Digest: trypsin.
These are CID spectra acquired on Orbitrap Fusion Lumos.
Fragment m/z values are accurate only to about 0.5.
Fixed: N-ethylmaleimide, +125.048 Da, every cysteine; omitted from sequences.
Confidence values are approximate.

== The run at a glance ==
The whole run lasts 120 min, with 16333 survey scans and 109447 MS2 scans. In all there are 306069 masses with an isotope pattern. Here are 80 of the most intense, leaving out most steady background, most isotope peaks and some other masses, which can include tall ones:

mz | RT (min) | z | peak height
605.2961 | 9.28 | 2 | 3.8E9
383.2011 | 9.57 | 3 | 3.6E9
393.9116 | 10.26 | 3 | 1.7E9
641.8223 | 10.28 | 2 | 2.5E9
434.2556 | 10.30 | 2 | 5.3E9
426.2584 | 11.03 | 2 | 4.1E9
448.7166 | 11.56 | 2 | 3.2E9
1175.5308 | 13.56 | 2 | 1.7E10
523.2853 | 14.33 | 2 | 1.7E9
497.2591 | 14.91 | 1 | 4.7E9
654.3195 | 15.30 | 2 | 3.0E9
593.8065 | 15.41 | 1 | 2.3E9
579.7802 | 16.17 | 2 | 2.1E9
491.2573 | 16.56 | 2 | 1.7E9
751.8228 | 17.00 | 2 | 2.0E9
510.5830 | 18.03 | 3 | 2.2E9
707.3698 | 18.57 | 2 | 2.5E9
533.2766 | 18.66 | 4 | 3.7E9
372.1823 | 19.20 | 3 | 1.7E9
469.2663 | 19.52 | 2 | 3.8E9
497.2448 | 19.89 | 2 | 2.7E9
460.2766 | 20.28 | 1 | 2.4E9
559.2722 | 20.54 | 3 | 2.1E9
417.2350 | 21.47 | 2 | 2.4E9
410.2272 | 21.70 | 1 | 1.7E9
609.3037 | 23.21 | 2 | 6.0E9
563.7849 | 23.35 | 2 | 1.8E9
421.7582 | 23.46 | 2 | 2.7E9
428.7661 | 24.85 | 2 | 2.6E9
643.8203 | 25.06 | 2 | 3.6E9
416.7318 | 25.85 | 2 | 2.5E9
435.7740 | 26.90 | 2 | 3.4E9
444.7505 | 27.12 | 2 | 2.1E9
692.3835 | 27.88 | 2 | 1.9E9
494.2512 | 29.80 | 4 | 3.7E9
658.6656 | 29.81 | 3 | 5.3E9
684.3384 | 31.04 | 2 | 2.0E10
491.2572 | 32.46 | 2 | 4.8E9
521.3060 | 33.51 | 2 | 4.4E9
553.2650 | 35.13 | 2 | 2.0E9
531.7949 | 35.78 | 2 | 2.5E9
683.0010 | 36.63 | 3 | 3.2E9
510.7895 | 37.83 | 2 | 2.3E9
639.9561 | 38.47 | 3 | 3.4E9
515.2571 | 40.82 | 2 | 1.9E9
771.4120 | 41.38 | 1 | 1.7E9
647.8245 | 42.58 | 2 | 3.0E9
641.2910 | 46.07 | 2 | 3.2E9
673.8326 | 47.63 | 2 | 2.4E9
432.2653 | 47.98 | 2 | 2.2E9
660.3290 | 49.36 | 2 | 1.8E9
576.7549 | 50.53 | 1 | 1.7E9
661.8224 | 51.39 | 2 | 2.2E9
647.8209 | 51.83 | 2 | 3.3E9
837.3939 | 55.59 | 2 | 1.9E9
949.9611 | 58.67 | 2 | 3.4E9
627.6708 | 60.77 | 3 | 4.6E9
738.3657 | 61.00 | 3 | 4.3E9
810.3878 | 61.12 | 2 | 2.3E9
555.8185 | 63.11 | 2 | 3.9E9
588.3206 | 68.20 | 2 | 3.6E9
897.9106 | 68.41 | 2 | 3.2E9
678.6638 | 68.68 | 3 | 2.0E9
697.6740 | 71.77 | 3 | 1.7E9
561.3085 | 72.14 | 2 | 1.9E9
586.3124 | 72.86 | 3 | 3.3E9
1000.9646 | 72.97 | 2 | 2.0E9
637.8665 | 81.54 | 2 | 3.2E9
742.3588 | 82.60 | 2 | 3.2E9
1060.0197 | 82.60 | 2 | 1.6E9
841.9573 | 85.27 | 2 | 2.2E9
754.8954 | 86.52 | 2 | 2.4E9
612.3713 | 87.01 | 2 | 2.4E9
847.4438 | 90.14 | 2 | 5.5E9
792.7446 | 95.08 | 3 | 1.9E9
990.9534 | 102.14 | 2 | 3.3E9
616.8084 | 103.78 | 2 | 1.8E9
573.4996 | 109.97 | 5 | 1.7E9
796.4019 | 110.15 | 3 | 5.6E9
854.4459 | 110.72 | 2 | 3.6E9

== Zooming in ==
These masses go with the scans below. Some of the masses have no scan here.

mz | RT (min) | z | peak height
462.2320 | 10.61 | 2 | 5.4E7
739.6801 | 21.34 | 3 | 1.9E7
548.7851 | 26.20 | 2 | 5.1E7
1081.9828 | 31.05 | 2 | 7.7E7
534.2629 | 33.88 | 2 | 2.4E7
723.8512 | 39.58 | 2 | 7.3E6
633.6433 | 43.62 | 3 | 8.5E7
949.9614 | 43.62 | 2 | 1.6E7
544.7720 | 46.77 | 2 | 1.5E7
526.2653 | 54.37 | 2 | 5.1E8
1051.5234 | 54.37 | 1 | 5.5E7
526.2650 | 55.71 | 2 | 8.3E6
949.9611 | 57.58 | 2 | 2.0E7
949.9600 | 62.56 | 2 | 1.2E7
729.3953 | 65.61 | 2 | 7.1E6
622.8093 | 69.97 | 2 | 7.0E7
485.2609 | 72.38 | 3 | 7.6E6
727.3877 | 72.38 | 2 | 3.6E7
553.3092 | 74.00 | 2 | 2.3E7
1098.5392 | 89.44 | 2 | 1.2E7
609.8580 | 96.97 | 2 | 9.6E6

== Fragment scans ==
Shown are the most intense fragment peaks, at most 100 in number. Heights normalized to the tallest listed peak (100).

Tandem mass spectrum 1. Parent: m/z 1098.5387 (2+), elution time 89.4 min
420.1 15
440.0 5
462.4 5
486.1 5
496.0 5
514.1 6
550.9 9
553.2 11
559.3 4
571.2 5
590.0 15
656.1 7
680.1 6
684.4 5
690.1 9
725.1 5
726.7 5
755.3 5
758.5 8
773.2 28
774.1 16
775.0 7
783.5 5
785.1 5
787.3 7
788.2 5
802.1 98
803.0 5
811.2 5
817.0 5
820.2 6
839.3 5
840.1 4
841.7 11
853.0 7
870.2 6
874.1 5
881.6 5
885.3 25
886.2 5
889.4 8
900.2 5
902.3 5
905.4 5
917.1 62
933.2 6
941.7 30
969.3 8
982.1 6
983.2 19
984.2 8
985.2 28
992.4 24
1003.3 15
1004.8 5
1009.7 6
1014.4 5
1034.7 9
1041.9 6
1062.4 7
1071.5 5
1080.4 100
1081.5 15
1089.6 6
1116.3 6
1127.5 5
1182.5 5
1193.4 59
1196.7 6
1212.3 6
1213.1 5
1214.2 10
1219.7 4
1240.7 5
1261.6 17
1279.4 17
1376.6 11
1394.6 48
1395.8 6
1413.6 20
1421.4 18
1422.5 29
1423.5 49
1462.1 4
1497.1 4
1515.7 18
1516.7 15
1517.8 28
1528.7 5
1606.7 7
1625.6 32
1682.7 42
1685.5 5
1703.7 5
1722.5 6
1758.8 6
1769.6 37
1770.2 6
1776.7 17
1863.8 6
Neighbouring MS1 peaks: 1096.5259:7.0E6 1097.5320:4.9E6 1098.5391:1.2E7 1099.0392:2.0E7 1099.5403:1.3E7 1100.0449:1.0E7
Candidates:
- VITISGPDGYIYDPDGISGEK (secure)
Ion assignments: 1080.4 [y10]; 802.1 [y8]; 917.1 [y9]; 1193.4 [y11]; 1394.6 [b13]; 1682.7 [y16]; 1769.6 [y17]; 1625.6 [y15]; 941.7 [y18^2]; 985.2 [b10-H2O]; 885.3 [y17^2]; 992.4 [y19^2]; 1413.6 [y13]; 1261.6 [b12-H2O]; 1776.7 [b17]; 1279.4 [b12]; 590.0 [y6]; 420.1 [y4]; 1081.5 [y10 isotope]; 1003.3 [b10]; 1376.6 [b13-H2O]; 841.7 [y16^2]; 553.2 [b6-H2O]; 1606.7 [b15]; 1062.4 [y10-H2O]; 1395.8 [b13 isotope]; 514.1 [b5]; 1863.8 [b18]; 1116.3 [b11]; 1758.8 [b17-H2O]; 486.1 [a5]; 1528.7 [y14]; 783.5 [b8]; 900.2 [y9-NH3]; 571.2 [b6]; 803.0 [y8 isotope]; 755.3 [a8]

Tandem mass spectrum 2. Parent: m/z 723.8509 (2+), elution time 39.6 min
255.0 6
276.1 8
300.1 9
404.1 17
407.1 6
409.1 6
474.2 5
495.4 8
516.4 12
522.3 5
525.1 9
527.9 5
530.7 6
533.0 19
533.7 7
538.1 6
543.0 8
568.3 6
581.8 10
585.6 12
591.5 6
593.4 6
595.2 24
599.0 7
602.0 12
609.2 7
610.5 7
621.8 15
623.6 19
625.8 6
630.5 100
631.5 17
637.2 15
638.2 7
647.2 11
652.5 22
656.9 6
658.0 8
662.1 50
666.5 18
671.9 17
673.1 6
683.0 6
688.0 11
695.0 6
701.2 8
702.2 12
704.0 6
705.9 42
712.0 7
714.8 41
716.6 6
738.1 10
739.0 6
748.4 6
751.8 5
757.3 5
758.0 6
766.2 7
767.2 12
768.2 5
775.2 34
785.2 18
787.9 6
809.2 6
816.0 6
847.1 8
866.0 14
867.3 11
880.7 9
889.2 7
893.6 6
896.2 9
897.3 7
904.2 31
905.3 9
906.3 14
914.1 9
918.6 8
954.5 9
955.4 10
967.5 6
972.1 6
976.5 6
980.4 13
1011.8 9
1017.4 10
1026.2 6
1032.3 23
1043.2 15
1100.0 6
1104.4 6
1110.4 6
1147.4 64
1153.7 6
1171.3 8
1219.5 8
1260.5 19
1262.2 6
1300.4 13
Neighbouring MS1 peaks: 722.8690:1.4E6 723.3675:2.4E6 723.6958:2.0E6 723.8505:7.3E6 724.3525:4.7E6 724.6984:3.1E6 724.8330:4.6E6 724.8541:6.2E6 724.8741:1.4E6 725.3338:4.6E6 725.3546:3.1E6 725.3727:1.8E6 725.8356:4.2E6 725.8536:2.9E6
Candidates:
- EDLQGELEKEEK (favoured)
Ion assignments: 662.1 [y5]; 714.8 [parent-H2O^2]; 775.2 [y6]; 904.2 [y7]; 533.0 [y4]; 785.2 [b7]; 1300.4 [b11]; 767.2 [b7-H2O]; 905.3 [y7 isotope]; 525.1 [b5-H2O]; 914.1 [b8]; 896.2 [b8-H2O]; 543.0 [b5]; 1171.3 [b10]

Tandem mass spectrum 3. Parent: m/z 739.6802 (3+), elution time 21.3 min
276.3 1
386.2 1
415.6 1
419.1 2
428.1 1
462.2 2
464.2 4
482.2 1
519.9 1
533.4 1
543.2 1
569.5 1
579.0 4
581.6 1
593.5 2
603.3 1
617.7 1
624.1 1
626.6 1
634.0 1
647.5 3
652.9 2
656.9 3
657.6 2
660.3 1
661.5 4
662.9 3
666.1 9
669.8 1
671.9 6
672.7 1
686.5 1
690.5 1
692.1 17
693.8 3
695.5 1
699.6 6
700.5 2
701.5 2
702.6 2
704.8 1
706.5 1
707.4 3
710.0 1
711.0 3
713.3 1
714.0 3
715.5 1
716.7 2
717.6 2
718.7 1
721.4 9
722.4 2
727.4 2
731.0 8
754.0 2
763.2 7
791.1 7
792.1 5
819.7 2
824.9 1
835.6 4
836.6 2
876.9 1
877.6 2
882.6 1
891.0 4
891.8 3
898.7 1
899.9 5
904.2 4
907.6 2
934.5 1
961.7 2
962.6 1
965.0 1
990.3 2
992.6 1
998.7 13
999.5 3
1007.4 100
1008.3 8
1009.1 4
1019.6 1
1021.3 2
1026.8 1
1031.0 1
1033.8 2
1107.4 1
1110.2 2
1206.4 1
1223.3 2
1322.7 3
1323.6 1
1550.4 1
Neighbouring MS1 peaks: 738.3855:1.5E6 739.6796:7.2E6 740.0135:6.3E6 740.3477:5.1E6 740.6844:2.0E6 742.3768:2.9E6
Candidates: no peptide assigned

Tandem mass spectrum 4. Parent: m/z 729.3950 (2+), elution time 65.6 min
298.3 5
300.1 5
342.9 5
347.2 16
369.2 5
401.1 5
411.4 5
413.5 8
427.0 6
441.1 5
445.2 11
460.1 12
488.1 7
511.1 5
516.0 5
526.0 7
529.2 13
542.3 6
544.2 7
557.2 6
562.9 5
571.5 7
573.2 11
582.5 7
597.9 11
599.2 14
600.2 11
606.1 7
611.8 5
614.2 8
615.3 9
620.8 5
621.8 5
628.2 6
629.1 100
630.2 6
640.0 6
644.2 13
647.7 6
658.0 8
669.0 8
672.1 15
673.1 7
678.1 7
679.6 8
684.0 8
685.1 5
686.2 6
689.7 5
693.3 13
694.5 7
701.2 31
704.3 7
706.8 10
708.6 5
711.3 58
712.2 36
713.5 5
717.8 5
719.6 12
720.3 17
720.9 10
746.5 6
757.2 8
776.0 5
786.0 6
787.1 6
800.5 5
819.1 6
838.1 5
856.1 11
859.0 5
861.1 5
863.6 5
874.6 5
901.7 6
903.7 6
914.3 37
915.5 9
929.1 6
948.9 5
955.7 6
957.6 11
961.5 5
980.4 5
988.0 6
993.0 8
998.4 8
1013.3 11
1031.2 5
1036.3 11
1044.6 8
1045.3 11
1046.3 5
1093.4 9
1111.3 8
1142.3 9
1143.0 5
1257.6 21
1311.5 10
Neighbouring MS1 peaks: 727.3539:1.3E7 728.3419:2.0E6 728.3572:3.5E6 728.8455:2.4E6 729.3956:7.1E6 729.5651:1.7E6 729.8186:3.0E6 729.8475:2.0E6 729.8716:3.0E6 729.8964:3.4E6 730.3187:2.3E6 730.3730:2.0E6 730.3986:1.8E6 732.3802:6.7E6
Candidates:
- SIDEVNVQIIAEK (secure)
Ion assignments: 629.1 [y11^2]; 914.3 [y8]; 701.2 [y6]; 1257.6 [y11]; 720.3 [parent-H2O^2]; 347.2 [y3]; 460.1 [y4]; 445.2 [b4]; 1013.3 [y9]; 573.2 [y5]; 1311.5 [b12]; 1142.3 [y10]; 1093.4 [b10-H2O]; 658.0 [b6]; 757.2 [b7]; 998.4 [b9]; 526.0 [b5-H2O]; 544.2 [b5]; 427.0 [b4-H2O]; 980.4 [b9-H2O]

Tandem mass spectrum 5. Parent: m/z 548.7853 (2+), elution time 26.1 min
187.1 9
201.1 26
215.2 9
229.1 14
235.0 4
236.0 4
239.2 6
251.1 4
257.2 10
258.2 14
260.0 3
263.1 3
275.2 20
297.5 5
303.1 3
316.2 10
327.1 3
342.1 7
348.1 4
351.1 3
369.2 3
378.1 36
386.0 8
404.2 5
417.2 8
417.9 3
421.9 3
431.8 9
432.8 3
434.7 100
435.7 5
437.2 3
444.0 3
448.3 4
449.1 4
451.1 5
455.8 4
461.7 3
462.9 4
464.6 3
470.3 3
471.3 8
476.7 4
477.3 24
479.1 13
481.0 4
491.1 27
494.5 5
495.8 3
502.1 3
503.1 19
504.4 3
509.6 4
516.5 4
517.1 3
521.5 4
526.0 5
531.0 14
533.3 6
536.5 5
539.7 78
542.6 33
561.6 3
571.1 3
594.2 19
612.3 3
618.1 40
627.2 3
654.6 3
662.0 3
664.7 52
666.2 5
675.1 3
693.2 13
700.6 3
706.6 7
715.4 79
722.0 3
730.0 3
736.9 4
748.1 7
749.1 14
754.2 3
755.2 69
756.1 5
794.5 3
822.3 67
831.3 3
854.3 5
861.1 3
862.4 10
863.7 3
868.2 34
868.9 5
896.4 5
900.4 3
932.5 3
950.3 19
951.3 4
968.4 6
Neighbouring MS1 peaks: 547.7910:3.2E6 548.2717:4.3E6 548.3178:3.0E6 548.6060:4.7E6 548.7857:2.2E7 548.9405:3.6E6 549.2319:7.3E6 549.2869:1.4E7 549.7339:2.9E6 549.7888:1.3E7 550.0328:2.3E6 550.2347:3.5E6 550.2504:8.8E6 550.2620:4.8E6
Candidates:
- DILHDVEQK (secure)
Ion assignments: 434.7 [y7^2]; 539.7 [parent-H2O^2]; 755.2 [y6]; 822.3 [b7]; 618.1 [y5]; 378.1 [y6^2]; 868.2 [y7]; 491.1 [y8^2]; 201.1 [a2]; 275.2 [y2]; 503.1 [y4]; 950.3 [b8]; 594.2 [b5]; 229.1 [b2]; 479.1 [b4]; 693.2 [b6]; 386.0 [y3-H2O]; 342.1 [b3]; 756.1 [y6 isotope]; 951.3 [b8 isotope]; 675.1 [b6-H2O]

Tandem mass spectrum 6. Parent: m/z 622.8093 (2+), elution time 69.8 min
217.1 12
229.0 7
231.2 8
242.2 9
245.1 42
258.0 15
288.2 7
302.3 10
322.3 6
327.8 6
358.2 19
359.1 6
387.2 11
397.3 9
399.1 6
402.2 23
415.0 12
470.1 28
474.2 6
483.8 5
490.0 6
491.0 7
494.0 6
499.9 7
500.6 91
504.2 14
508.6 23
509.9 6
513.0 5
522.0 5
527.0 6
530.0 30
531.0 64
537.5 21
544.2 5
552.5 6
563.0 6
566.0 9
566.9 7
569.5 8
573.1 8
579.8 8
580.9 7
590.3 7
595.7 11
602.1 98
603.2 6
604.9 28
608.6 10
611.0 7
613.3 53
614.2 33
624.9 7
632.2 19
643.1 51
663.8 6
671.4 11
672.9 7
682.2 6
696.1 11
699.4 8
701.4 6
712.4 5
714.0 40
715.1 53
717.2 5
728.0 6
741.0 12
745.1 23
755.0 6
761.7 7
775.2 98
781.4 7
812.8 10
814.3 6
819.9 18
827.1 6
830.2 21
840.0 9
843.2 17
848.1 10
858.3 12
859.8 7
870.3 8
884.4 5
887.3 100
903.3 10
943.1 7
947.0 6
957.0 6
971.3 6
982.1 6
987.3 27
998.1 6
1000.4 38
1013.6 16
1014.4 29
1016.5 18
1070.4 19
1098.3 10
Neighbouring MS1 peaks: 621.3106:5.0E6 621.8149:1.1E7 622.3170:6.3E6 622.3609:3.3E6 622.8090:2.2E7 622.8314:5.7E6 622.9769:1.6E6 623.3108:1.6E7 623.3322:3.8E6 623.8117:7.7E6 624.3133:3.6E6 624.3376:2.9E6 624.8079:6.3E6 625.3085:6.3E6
Candidates:
- DELGDLAENLR (secure)
Ion assignments: 887.3 [y8]; 602.1 [y5]; 500.6 [y9^2]; 531.0 [y4]; 613.3 [parent-H2O^2]; 715.1 [y6]; 643.1 [b6]; 245.1 [b2]; 714.0 [b7]; 1000.4 [y9]; 530.0 [b5]; 402.2 [y3]; 830.2 [y7]; 1070.4 [b10]; 358.2 [b3 or y6^2]; 843.2 [b8]; 415.0 [b4]; 696.1 [b7-H2O]; 870.3 [y8-NH3]; 603.2 [y5 isotope]

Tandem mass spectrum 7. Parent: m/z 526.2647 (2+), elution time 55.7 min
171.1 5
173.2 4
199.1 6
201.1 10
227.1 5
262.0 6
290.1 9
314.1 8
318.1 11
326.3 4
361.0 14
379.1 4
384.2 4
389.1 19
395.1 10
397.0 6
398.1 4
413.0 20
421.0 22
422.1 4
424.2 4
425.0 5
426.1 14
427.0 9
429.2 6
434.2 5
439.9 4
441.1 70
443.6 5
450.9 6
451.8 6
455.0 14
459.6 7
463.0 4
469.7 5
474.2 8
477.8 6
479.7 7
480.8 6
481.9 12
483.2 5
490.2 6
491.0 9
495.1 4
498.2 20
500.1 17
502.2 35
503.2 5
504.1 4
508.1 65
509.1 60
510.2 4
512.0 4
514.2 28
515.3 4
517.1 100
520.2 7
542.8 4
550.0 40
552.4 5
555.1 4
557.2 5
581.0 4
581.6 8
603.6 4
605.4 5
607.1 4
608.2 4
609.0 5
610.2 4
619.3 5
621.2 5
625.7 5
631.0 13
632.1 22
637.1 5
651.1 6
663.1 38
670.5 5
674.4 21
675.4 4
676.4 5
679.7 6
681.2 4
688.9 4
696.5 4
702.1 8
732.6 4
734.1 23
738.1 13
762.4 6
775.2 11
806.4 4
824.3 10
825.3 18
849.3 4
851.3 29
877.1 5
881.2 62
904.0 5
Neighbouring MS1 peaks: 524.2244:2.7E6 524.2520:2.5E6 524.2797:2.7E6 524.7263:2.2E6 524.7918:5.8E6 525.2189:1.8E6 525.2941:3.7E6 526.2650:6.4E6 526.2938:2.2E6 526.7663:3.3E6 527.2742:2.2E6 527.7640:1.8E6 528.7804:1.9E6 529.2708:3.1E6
Candidates:
- AVFALEMDR (secure)
Ion assignments: 517.1 [parent-H2O^2]; 441.1 [y7^2]; 881.2 [y7]; 550.0 [y4]; 663.1 [y5]; 502.2 [b5]; 734.1 [y6]; 421.0 [y3]; 389.1 [b4]; 631.0 [b6]; 318.1 [b3]; 290.1 [y2 or a3]; 762.4 [b7]; 503.2 [b5 isotope]; 422.1 [y3 isotope]

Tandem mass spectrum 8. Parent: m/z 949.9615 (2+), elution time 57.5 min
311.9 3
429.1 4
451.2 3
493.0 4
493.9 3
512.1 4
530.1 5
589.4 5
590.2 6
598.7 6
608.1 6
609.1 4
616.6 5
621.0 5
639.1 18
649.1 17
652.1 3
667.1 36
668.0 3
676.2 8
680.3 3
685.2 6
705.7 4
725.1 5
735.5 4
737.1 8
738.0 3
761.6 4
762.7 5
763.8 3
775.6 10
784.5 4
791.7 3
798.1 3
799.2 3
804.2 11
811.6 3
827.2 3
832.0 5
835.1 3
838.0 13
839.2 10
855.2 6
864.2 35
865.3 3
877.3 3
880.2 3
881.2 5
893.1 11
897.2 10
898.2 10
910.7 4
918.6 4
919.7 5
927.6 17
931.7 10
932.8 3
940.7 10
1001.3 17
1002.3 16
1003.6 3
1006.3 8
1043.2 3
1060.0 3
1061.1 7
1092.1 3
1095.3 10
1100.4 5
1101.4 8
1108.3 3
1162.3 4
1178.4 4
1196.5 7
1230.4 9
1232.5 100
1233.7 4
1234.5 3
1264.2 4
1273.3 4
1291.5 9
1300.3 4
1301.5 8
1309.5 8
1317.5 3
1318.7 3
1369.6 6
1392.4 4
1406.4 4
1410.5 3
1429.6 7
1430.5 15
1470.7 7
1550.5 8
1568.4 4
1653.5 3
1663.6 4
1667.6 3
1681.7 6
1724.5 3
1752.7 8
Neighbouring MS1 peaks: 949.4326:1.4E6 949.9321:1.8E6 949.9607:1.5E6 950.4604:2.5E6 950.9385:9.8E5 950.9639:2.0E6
Candidates:
- CTVTHPESDTLTGTIAK (secure)
Ion assignments: 1232.5 [y12]; 667.1 [b5]; 639.1 [a5]; 649.1 [b5-H2O]; 804.2 [y8]; 893.1 [b7]; 1095.3 [b9]; 940.7 [parent-H2O^2]; 1291.5 [b11-H2O]; 1752.7 [b16]; 1550.5 [b14-H2O]; 676.2 [y13-H2O^2]; 1309.5 [b11]; 1470.7 [y14]; 1681.7 [b15]; 590.2 [y6]; 1369.6 [y13]; 530.1 [b4]; 429.1 [b3]; 1178.4 [b10-H2O]; 512.1 [b4-H2O]; 1663.6 [b15-H2O]; 1392.4 [b12-H2O]; 668.0 [b5 isotope]; 311.9 [b2-H2O]; 1410.5 [b12]

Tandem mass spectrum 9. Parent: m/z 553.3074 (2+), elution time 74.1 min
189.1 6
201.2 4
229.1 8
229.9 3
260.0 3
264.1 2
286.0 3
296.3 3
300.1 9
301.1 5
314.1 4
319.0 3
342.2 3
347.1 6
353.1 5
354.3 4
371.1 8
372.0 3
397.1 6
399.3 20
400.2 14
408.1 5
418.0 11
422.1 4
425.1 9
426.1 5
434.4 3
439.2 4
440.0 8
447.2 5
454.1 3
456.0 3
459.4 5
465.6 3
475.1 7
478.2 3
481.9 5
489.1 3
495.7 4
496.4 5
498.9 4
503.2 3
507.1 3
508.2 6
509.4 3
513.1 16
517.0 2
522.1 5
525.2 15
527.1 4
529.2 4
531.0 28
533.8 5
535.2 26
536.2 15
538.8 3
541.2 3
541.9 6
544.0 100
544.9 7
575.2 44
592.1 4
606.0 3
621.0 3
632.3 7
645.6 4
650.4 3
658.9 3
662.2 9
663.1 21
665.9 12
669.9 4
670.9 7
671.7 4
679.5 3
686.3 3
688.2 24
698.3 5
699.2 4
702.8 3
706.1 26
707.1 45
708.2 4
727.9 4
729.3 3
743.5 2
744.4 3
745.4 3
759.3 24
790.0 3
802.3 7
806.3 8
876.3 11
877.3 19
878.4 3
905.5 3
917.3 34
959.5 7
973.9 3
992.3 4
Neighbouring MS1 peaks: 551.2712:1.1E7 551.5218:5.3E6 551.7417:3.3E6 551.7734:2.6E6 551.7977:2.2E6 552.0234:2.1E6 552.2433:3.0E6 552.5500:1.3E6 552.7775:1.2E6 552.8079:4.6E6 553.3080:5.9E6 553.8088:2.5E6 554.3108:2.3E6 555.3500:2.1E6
Candidates:
- GMGTAIPFALK (probable)
Ion assignments: 544.0 [parent-H2O^2]; 575.2 [y5]; 917.3 [y9]; 531.0 [b6]; 688.2 [y6]; 759.3 [y7]; 513.1 [b6-H2O]; 418.0 [b5]; 319.0 [a4]; 478.2 [y4]; 260.0 [y2]

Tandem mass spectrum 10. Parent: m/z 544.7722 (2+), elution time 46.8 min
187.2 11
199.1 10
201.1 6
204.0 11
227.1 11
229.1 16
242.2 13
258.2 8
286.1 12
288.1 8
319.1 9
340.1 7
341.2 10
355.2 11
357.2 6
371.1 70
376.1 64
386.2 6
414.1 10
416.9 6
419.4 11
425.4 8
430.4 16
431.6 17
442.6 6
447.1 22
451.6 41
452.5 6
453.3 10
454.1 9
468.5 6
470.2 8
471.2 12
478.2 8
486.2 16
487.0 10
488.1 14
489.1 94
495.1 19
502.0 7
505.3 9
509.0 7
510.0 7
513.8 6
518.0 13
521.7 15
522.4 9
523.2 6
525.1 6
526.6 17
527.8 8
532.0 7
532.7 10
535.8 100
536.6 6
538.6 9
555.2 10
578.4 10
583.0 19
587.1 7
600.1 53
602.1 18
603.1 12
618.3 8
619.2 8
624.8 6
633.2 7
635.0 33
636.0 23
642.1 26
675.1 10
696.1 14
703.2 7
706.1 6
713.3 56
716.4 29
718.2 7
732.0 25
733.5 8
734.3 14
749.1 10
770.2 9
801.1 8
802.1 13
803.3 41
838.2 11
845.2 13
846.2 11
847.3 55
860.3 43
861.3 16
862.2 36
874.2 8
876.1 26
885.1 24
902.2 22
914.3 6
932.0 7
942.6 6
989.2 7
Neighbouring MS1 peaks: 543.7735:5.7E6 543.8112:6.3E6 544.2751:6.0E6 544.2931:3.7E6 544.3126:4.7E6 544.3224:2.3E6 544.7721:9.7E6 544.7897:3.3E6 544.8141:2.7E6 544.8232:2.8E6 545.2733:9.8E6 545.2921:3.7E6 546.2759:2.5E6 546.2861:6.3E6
Candidates:
- ADWNIIGDGK (secure)
Ion assignments: 535.8 [parent-H2O^2]; 489.1 [y5]; 376.1 [y4]; 713.3 [b6]; 600.1 [b5]; 451.6 [y8^2]; 716.4 [y7]; 902.2 [y8]; 583.0 [b5-NH3]; 602.1 [y6]; 696.1 [b6-NH3]; 204.0 [y2]; 319.1 [y3]; 770.2 [b7]; 914.3 [a9]

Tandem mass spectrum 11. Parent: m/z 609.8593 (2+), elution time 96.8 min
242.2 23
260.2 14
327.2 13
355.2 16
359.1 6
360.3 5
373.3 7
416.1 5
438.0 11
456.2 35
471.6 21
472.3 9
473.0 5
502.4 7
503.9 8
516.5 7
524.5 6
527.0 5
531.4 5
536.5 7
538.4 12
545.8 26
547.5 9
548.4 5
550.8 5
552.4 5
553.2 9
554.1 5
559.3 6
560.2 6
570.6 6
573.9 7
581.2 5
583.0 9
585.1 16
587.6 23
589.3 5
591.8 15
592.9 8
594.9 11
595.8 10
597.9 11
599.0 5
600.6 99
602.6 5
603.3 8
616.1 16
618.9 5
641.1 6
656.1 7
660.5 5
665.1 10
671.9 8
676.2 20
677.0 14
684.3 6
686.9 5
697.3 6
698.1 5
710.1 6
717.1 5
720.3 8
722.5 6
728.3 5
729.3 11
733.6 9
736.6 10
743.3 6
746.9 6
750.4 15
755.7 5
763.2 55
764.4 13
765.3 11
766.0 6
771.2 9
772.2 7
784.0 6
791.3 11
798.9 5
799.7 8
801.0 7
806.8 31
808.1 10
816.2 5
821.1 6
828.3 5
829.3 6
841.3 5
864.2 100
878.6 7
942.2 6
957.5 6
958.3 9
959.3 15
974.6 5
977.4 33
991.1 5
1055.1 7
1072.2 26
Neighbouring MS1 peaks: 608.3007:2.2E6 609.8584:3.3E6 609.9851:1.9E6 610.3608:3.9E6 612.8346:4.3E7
Candidates:
- GAILTFNELLK (secure)
Ion assignments: 864.2 [y7]; 600.6 [parent-H2O^2]; 763.2 [y6]; 456.2 [b5]; 977.4 [y8]; 545.8 [y9^2]; 242.2 [b3 or y2-H2O]; 585.1 [b6-H2O]; 355.2 [b4 or y3-H2O]; 616.1 [y5]; 959.3 [b9]; 260.2 [y2]; 327.2 [a4]; 764.4 [y6 isotope]; 438.0 [b5-H2O]; 603.3 [b6]; 942.2 [b9-NH3]; 829.3 [b8-NH3]; 828.3 [b8-H2O]; 717.1 [b7]

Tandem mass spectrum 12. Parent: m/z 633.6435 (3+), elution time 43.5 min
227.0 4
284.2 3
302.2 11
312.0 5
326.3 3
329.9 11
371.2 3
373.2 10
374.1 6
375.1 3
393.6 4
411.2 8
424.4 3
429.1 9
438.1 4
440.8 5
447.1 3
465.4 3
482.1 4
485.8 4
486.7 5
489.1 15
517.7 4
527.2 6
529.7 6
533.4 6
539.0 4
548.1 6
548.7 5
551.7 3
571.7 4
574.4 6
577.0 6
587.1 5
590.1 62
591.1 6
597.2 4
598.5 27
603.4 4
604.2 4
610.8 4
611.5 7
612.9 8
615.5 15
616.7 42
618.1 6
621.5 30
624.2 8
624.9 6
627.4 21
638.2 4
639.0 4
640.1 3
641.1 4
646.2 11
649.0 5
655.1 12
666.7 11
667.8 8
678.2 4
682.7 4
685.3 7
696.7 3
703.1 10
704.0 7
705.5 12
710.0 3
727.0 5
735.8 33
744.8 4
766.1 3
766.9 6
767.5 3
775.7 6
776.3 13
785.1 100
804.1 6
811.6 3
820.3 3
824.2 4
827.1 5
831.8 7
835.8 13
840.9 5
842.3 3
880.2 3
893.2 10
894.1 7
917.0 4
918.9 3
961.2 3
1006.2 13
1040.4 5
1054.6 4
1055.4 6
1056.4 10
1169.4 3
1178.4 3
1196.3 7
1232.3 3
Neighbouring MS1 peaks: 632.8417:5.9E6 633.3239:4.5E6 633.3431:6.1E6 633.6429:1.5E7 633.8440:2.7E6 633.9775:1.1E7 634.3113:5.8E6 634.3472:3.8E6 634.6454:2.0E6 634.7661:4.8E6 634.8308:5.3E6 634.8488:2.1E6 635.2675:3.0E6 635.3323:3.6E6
Same neutral mass as scan 8, at another charge, but 14 min earlier. Recurring here: that scan's b3, b7 and y6.
Candidates:
- CTVTHPESDTLTGTIAK (secure)
Ion assignments: 785.1 [y15^2 or b14^2]; 590.1 [y6]; 616.7 [y12^2]; 735.8 [y14^2]; 598.5 [b10^2]; 627.4 [parent-H2O^3]; 489.1 [y5]; 1006.2 [y10]; 835.8 [y16^2]; 655.1 [b11^2]; 705.5 [b12^2]; 329.9 [b2]; 646.2 [b11-H2O^2]; 893.2 [b7]; 703.1 [y7]; 429.1 [b3]; 894.1 [b7 isotope]; 1196.3 [b10]; 591.1 [y6 isotope]

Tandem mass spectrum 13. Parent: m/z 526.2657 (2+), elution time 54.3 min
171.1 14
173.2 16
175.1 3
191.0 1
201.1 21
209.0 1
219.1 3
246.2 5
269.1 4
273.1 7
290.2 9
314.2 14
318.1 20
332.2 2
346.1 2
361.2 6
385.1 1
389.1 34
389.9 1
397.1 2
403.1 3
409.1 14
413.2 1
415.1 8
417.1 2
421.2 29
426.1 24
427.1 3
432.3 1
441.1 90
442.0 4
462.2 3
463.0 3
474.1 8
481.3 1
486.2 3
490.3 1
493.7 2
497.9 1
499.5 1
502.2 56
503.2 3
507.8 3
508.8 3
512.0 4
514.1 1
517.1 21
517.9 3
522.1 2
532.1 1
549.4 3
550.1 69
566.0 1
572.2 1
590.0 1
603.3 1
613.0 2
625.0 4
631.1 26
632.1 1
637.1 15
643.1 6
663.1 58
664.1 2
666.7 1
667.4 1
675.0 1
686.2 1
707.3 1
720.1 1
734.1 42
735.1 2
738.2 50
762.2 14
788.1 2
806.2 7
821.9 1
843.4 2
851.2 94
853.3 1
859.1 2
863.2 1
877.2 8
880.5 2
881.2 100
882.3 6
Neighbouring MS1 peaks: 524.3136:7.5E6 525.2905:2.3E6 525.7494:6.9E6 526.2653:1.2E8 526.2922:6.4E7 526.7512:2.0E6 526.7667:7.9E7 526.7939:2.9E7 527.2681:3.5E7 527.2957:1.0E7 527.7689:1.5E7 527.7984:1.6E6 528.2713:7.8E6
Same precursor as scan 7. The peaks in common include that scan's b6, b7, y3, y4, y5, y6, y7 and y7^2.
Candidates:
- AVFALEMDR (secure)
Ion assignments: 881.2 [y7]; 441.1 [y7^2]; 550.1 [y4]; 663.1 [y5]; 502.2 [b5]; 734.1 [y6]; 389.1 [b4]; 421.2 [y3]; 631.1 [b6]; 517.1 [parent-H2O^2]; 318.1 [b3]; 171.1 [b2]; 762.2 [b7]; 290.2 [y2 or a3]; 877.2 [b8]; 474.1 [a5]; 273.1 [y2-NH3]; 361.2 [a4]; 882.3 [y7 isotope]; 175.1 [y1]; 503.2 [b5 isotope]; 403.1 [y3-H2O]; 664.1 [y5 isotope]; 735.1 [y6 isotope]; 632.1 [b6 isotope]

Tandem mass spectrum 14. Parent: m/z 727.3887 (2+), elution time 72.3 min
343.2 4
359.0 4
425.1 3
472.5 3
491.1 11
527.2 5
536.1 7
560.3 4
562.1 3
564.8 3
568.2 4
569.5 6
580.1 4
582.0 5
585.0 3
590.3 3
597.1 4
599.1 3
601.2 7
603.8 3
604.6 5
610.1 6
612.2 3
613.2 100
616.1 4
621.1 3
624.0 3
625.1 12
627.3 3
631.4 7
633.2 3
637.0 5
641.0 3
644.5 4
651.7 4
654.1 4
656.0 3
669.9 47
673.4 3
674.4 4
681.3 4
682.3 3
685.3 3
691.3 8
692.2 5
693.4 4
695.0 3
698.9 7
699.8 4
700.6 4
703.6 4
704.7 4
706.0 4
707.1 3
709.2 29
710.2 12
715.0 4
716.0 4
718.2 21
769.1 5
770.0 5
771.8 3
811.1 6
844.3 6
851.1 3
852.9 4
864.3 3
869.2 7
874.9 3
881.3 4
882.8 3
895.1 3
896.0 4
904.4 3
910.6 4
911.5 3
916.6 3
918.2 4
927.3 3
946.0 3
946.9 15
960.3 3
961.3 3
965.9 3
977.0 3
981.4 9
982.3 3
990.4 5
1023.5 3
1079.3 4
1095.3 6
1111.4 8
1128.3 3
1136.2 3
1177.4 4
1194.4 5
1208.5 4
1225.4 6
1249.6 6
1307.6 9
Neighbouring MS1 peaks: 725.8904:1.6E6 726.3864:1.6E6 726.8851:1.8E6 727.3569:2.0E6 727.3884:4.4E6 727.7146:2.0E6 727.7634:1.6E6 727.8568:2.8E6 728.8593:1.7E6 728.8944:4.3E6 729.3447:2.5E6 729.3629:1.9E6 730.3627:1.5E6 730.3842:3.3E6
Candidates:
- DLPFHQDELLVK (secure)
Ion assignments: 613.2 [y10^2]; 669.9 [y11^2]; 718.2 [parent-H2O^2]; 491.1 [y8^2]; 981.4 [y8]; 1307.6 [b11]; 1111.4 [y9-NH3]; 601.2 [y5]; 610.1 [b5]; 1095.3 [b9]; 1225.4 [y10]; 844.3 [y7]; 1128.3 [y9]

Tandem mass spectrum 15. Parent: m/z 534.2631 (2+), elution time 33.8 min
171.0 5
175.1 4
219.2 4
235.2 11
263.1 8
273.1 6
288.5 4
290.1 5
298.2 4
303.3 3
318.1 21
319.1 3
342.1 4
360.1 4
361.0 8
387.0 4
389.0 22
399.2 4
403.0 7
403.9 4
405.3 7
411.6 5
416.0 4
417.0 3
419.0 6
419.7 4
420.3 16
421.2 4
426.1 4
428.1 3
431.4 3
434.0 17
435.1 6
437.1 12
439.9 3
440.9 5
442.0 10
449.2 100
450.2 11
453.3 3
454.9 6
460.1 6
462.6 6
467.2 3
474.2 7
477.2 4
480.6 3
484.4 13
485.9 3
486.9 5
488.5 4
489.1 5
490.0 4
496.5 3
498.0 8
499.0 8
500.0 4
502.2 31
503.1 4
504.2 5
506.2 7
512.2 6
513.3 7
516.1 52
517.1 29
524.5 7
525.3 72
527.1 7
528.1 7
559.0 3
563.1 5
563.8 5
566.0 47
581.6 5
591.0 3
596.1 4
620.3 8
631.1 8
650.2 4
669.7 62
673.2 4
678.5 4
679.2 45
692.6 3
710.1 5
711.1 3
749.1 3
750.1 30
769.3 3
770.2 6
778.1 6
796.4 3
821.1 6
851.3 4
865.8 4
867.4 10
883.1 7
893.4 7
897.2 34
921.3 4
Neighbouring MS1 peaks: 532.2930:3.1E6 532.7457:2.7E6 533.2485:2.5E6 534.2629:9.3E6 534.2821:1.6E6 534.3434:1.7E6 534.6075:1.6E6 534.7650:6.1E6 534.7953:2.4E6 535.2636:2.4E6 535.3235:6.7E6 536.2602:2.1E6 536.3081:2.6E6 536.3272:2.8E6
Against scan 13, this peptide measures about 15.99 Da heavier. The peaks in common include that scan's b2, b3, b4, b5 and b6. Moved by the same mass: that scan's y3 to 437.1, y4 to 566.0, y5 to 679.2, y6 to 750.1, y7 to 897.2.
Candidates:
- AVFALEM(+15.99)DR (secure)
Ion assignments: 449.2 [y7^2]; 525.3 [parent-H2O^2]; 566.0 [y4]; 679.2 [y5]; 897.2 [y7]; 502.2 [b5]; 750.1 [y6]; 389.0 [b4]; 318.1 [b3]; 437.1 [y3]; 499.0 [y8^2]; 631.1 [b6]; 419.0 [y3-H2O]; 171.0 [b2]; 503.1 [b5 isotope]

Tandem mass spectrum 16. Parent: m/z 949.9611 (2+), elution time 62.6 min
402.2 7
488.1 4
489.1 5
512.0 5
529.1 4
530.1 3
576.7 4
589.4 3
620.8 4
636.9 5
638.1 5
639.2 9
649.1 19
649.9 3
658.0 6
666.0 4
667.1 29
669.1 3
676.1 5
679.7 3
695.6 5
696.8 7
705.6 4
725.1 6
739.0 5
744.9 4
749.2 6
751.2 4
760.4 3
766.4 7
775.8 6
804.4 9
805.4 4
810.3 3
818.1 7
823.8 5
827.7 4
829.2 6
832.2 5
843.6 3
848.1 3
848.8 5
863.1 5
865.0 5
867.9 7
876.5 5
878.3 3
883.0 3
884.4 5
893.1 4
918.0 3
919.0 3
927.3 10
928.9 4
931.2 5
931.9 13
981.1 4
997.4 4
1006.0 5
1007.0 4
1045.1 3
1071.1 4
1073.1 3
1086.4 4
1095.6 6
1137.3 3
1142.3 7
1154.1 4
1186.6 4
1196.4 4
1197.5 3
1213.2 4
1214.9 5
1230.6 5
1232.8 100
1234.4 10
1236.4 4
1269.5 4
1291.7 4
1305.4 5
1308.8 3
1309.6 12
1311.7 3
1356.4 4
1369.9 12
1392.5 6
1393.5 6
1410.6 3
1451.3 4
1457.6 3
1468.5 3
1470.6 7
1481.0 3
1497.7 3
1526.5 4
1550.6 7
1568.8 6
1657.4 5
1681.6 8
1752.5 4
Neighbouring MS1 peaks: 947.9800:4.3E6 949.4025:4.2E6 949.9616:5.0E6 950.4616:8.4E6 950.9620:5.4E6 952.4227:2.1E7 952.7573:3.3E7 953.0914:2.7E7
Same precursor as scan 8, but 5 min later. The peaks in common include that scan's b5, b11, b12, b15, y8, y12, y13 and y14.
Candidates:
- CTVTHPESDTLTGTIAK (secure)
Ion assignments: 1232.8 [y12]; 667.1 [b5]; 649.1 [b5-H2O]; 1369.9 [y13]; 1309.6 [b11]; 804.4 [y8]; 639.2 [a5]; 1681.6 [b15]; 1550.6 [b14-H2O]; 1470.6 [y14]; 1392.5 [b12-H2O]; 1393.5 [b12-H2O isotope]; 1568.8 [b14]; 1291.7 [b11-H2O]; 1196.4 [b10]; 805.4 [y8 isotope]; 649.9 [b5-H2O isotope]; 1410.6 [b12]; 1197.5 [b10 isotope]

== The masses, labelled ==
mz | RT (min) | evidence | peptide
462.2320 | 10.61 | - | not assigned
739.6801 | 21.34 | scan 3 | not assigned
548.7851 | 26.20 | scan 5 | DILHDVEQK
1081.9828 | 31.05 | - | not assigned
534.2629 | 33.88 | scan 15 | AVFALEM(+15.99)DR
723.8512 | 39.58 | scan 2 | EDLQGELEKEEK (uncertain)
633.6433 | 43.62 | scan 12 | CTVTHPESDTLTGTIAK
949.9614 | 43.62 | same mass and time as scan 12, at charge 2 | CTVTHPESDTLTGTIAK
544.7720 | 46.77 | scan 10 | ADWNIIGDGK
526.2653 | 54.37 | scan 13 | AVFALEMDR
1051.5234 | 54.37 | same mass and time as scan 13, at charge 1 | AVFALEMDR
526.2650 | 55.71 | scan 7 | AVFALEMDR
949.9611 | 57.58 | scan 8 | CTVTHPESDTLTGTIAK
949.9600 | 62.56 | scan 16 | CTVTHPESDTLTGTIAK
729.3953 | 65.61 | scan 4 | SIDEVNVQIIAEK
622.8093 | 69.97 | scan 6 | DELGDLAENLR
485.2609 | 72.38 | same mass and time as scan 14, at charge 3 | DLPFHQDELLVK
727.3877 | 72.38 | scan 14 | DLPFHQDELLVK
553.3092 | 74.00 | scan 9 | GMGTAIPFALK
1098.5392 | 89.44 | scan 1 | VITISGPDGYIYDPDGISGEK
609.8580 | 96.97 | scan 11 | GAILTFNELLK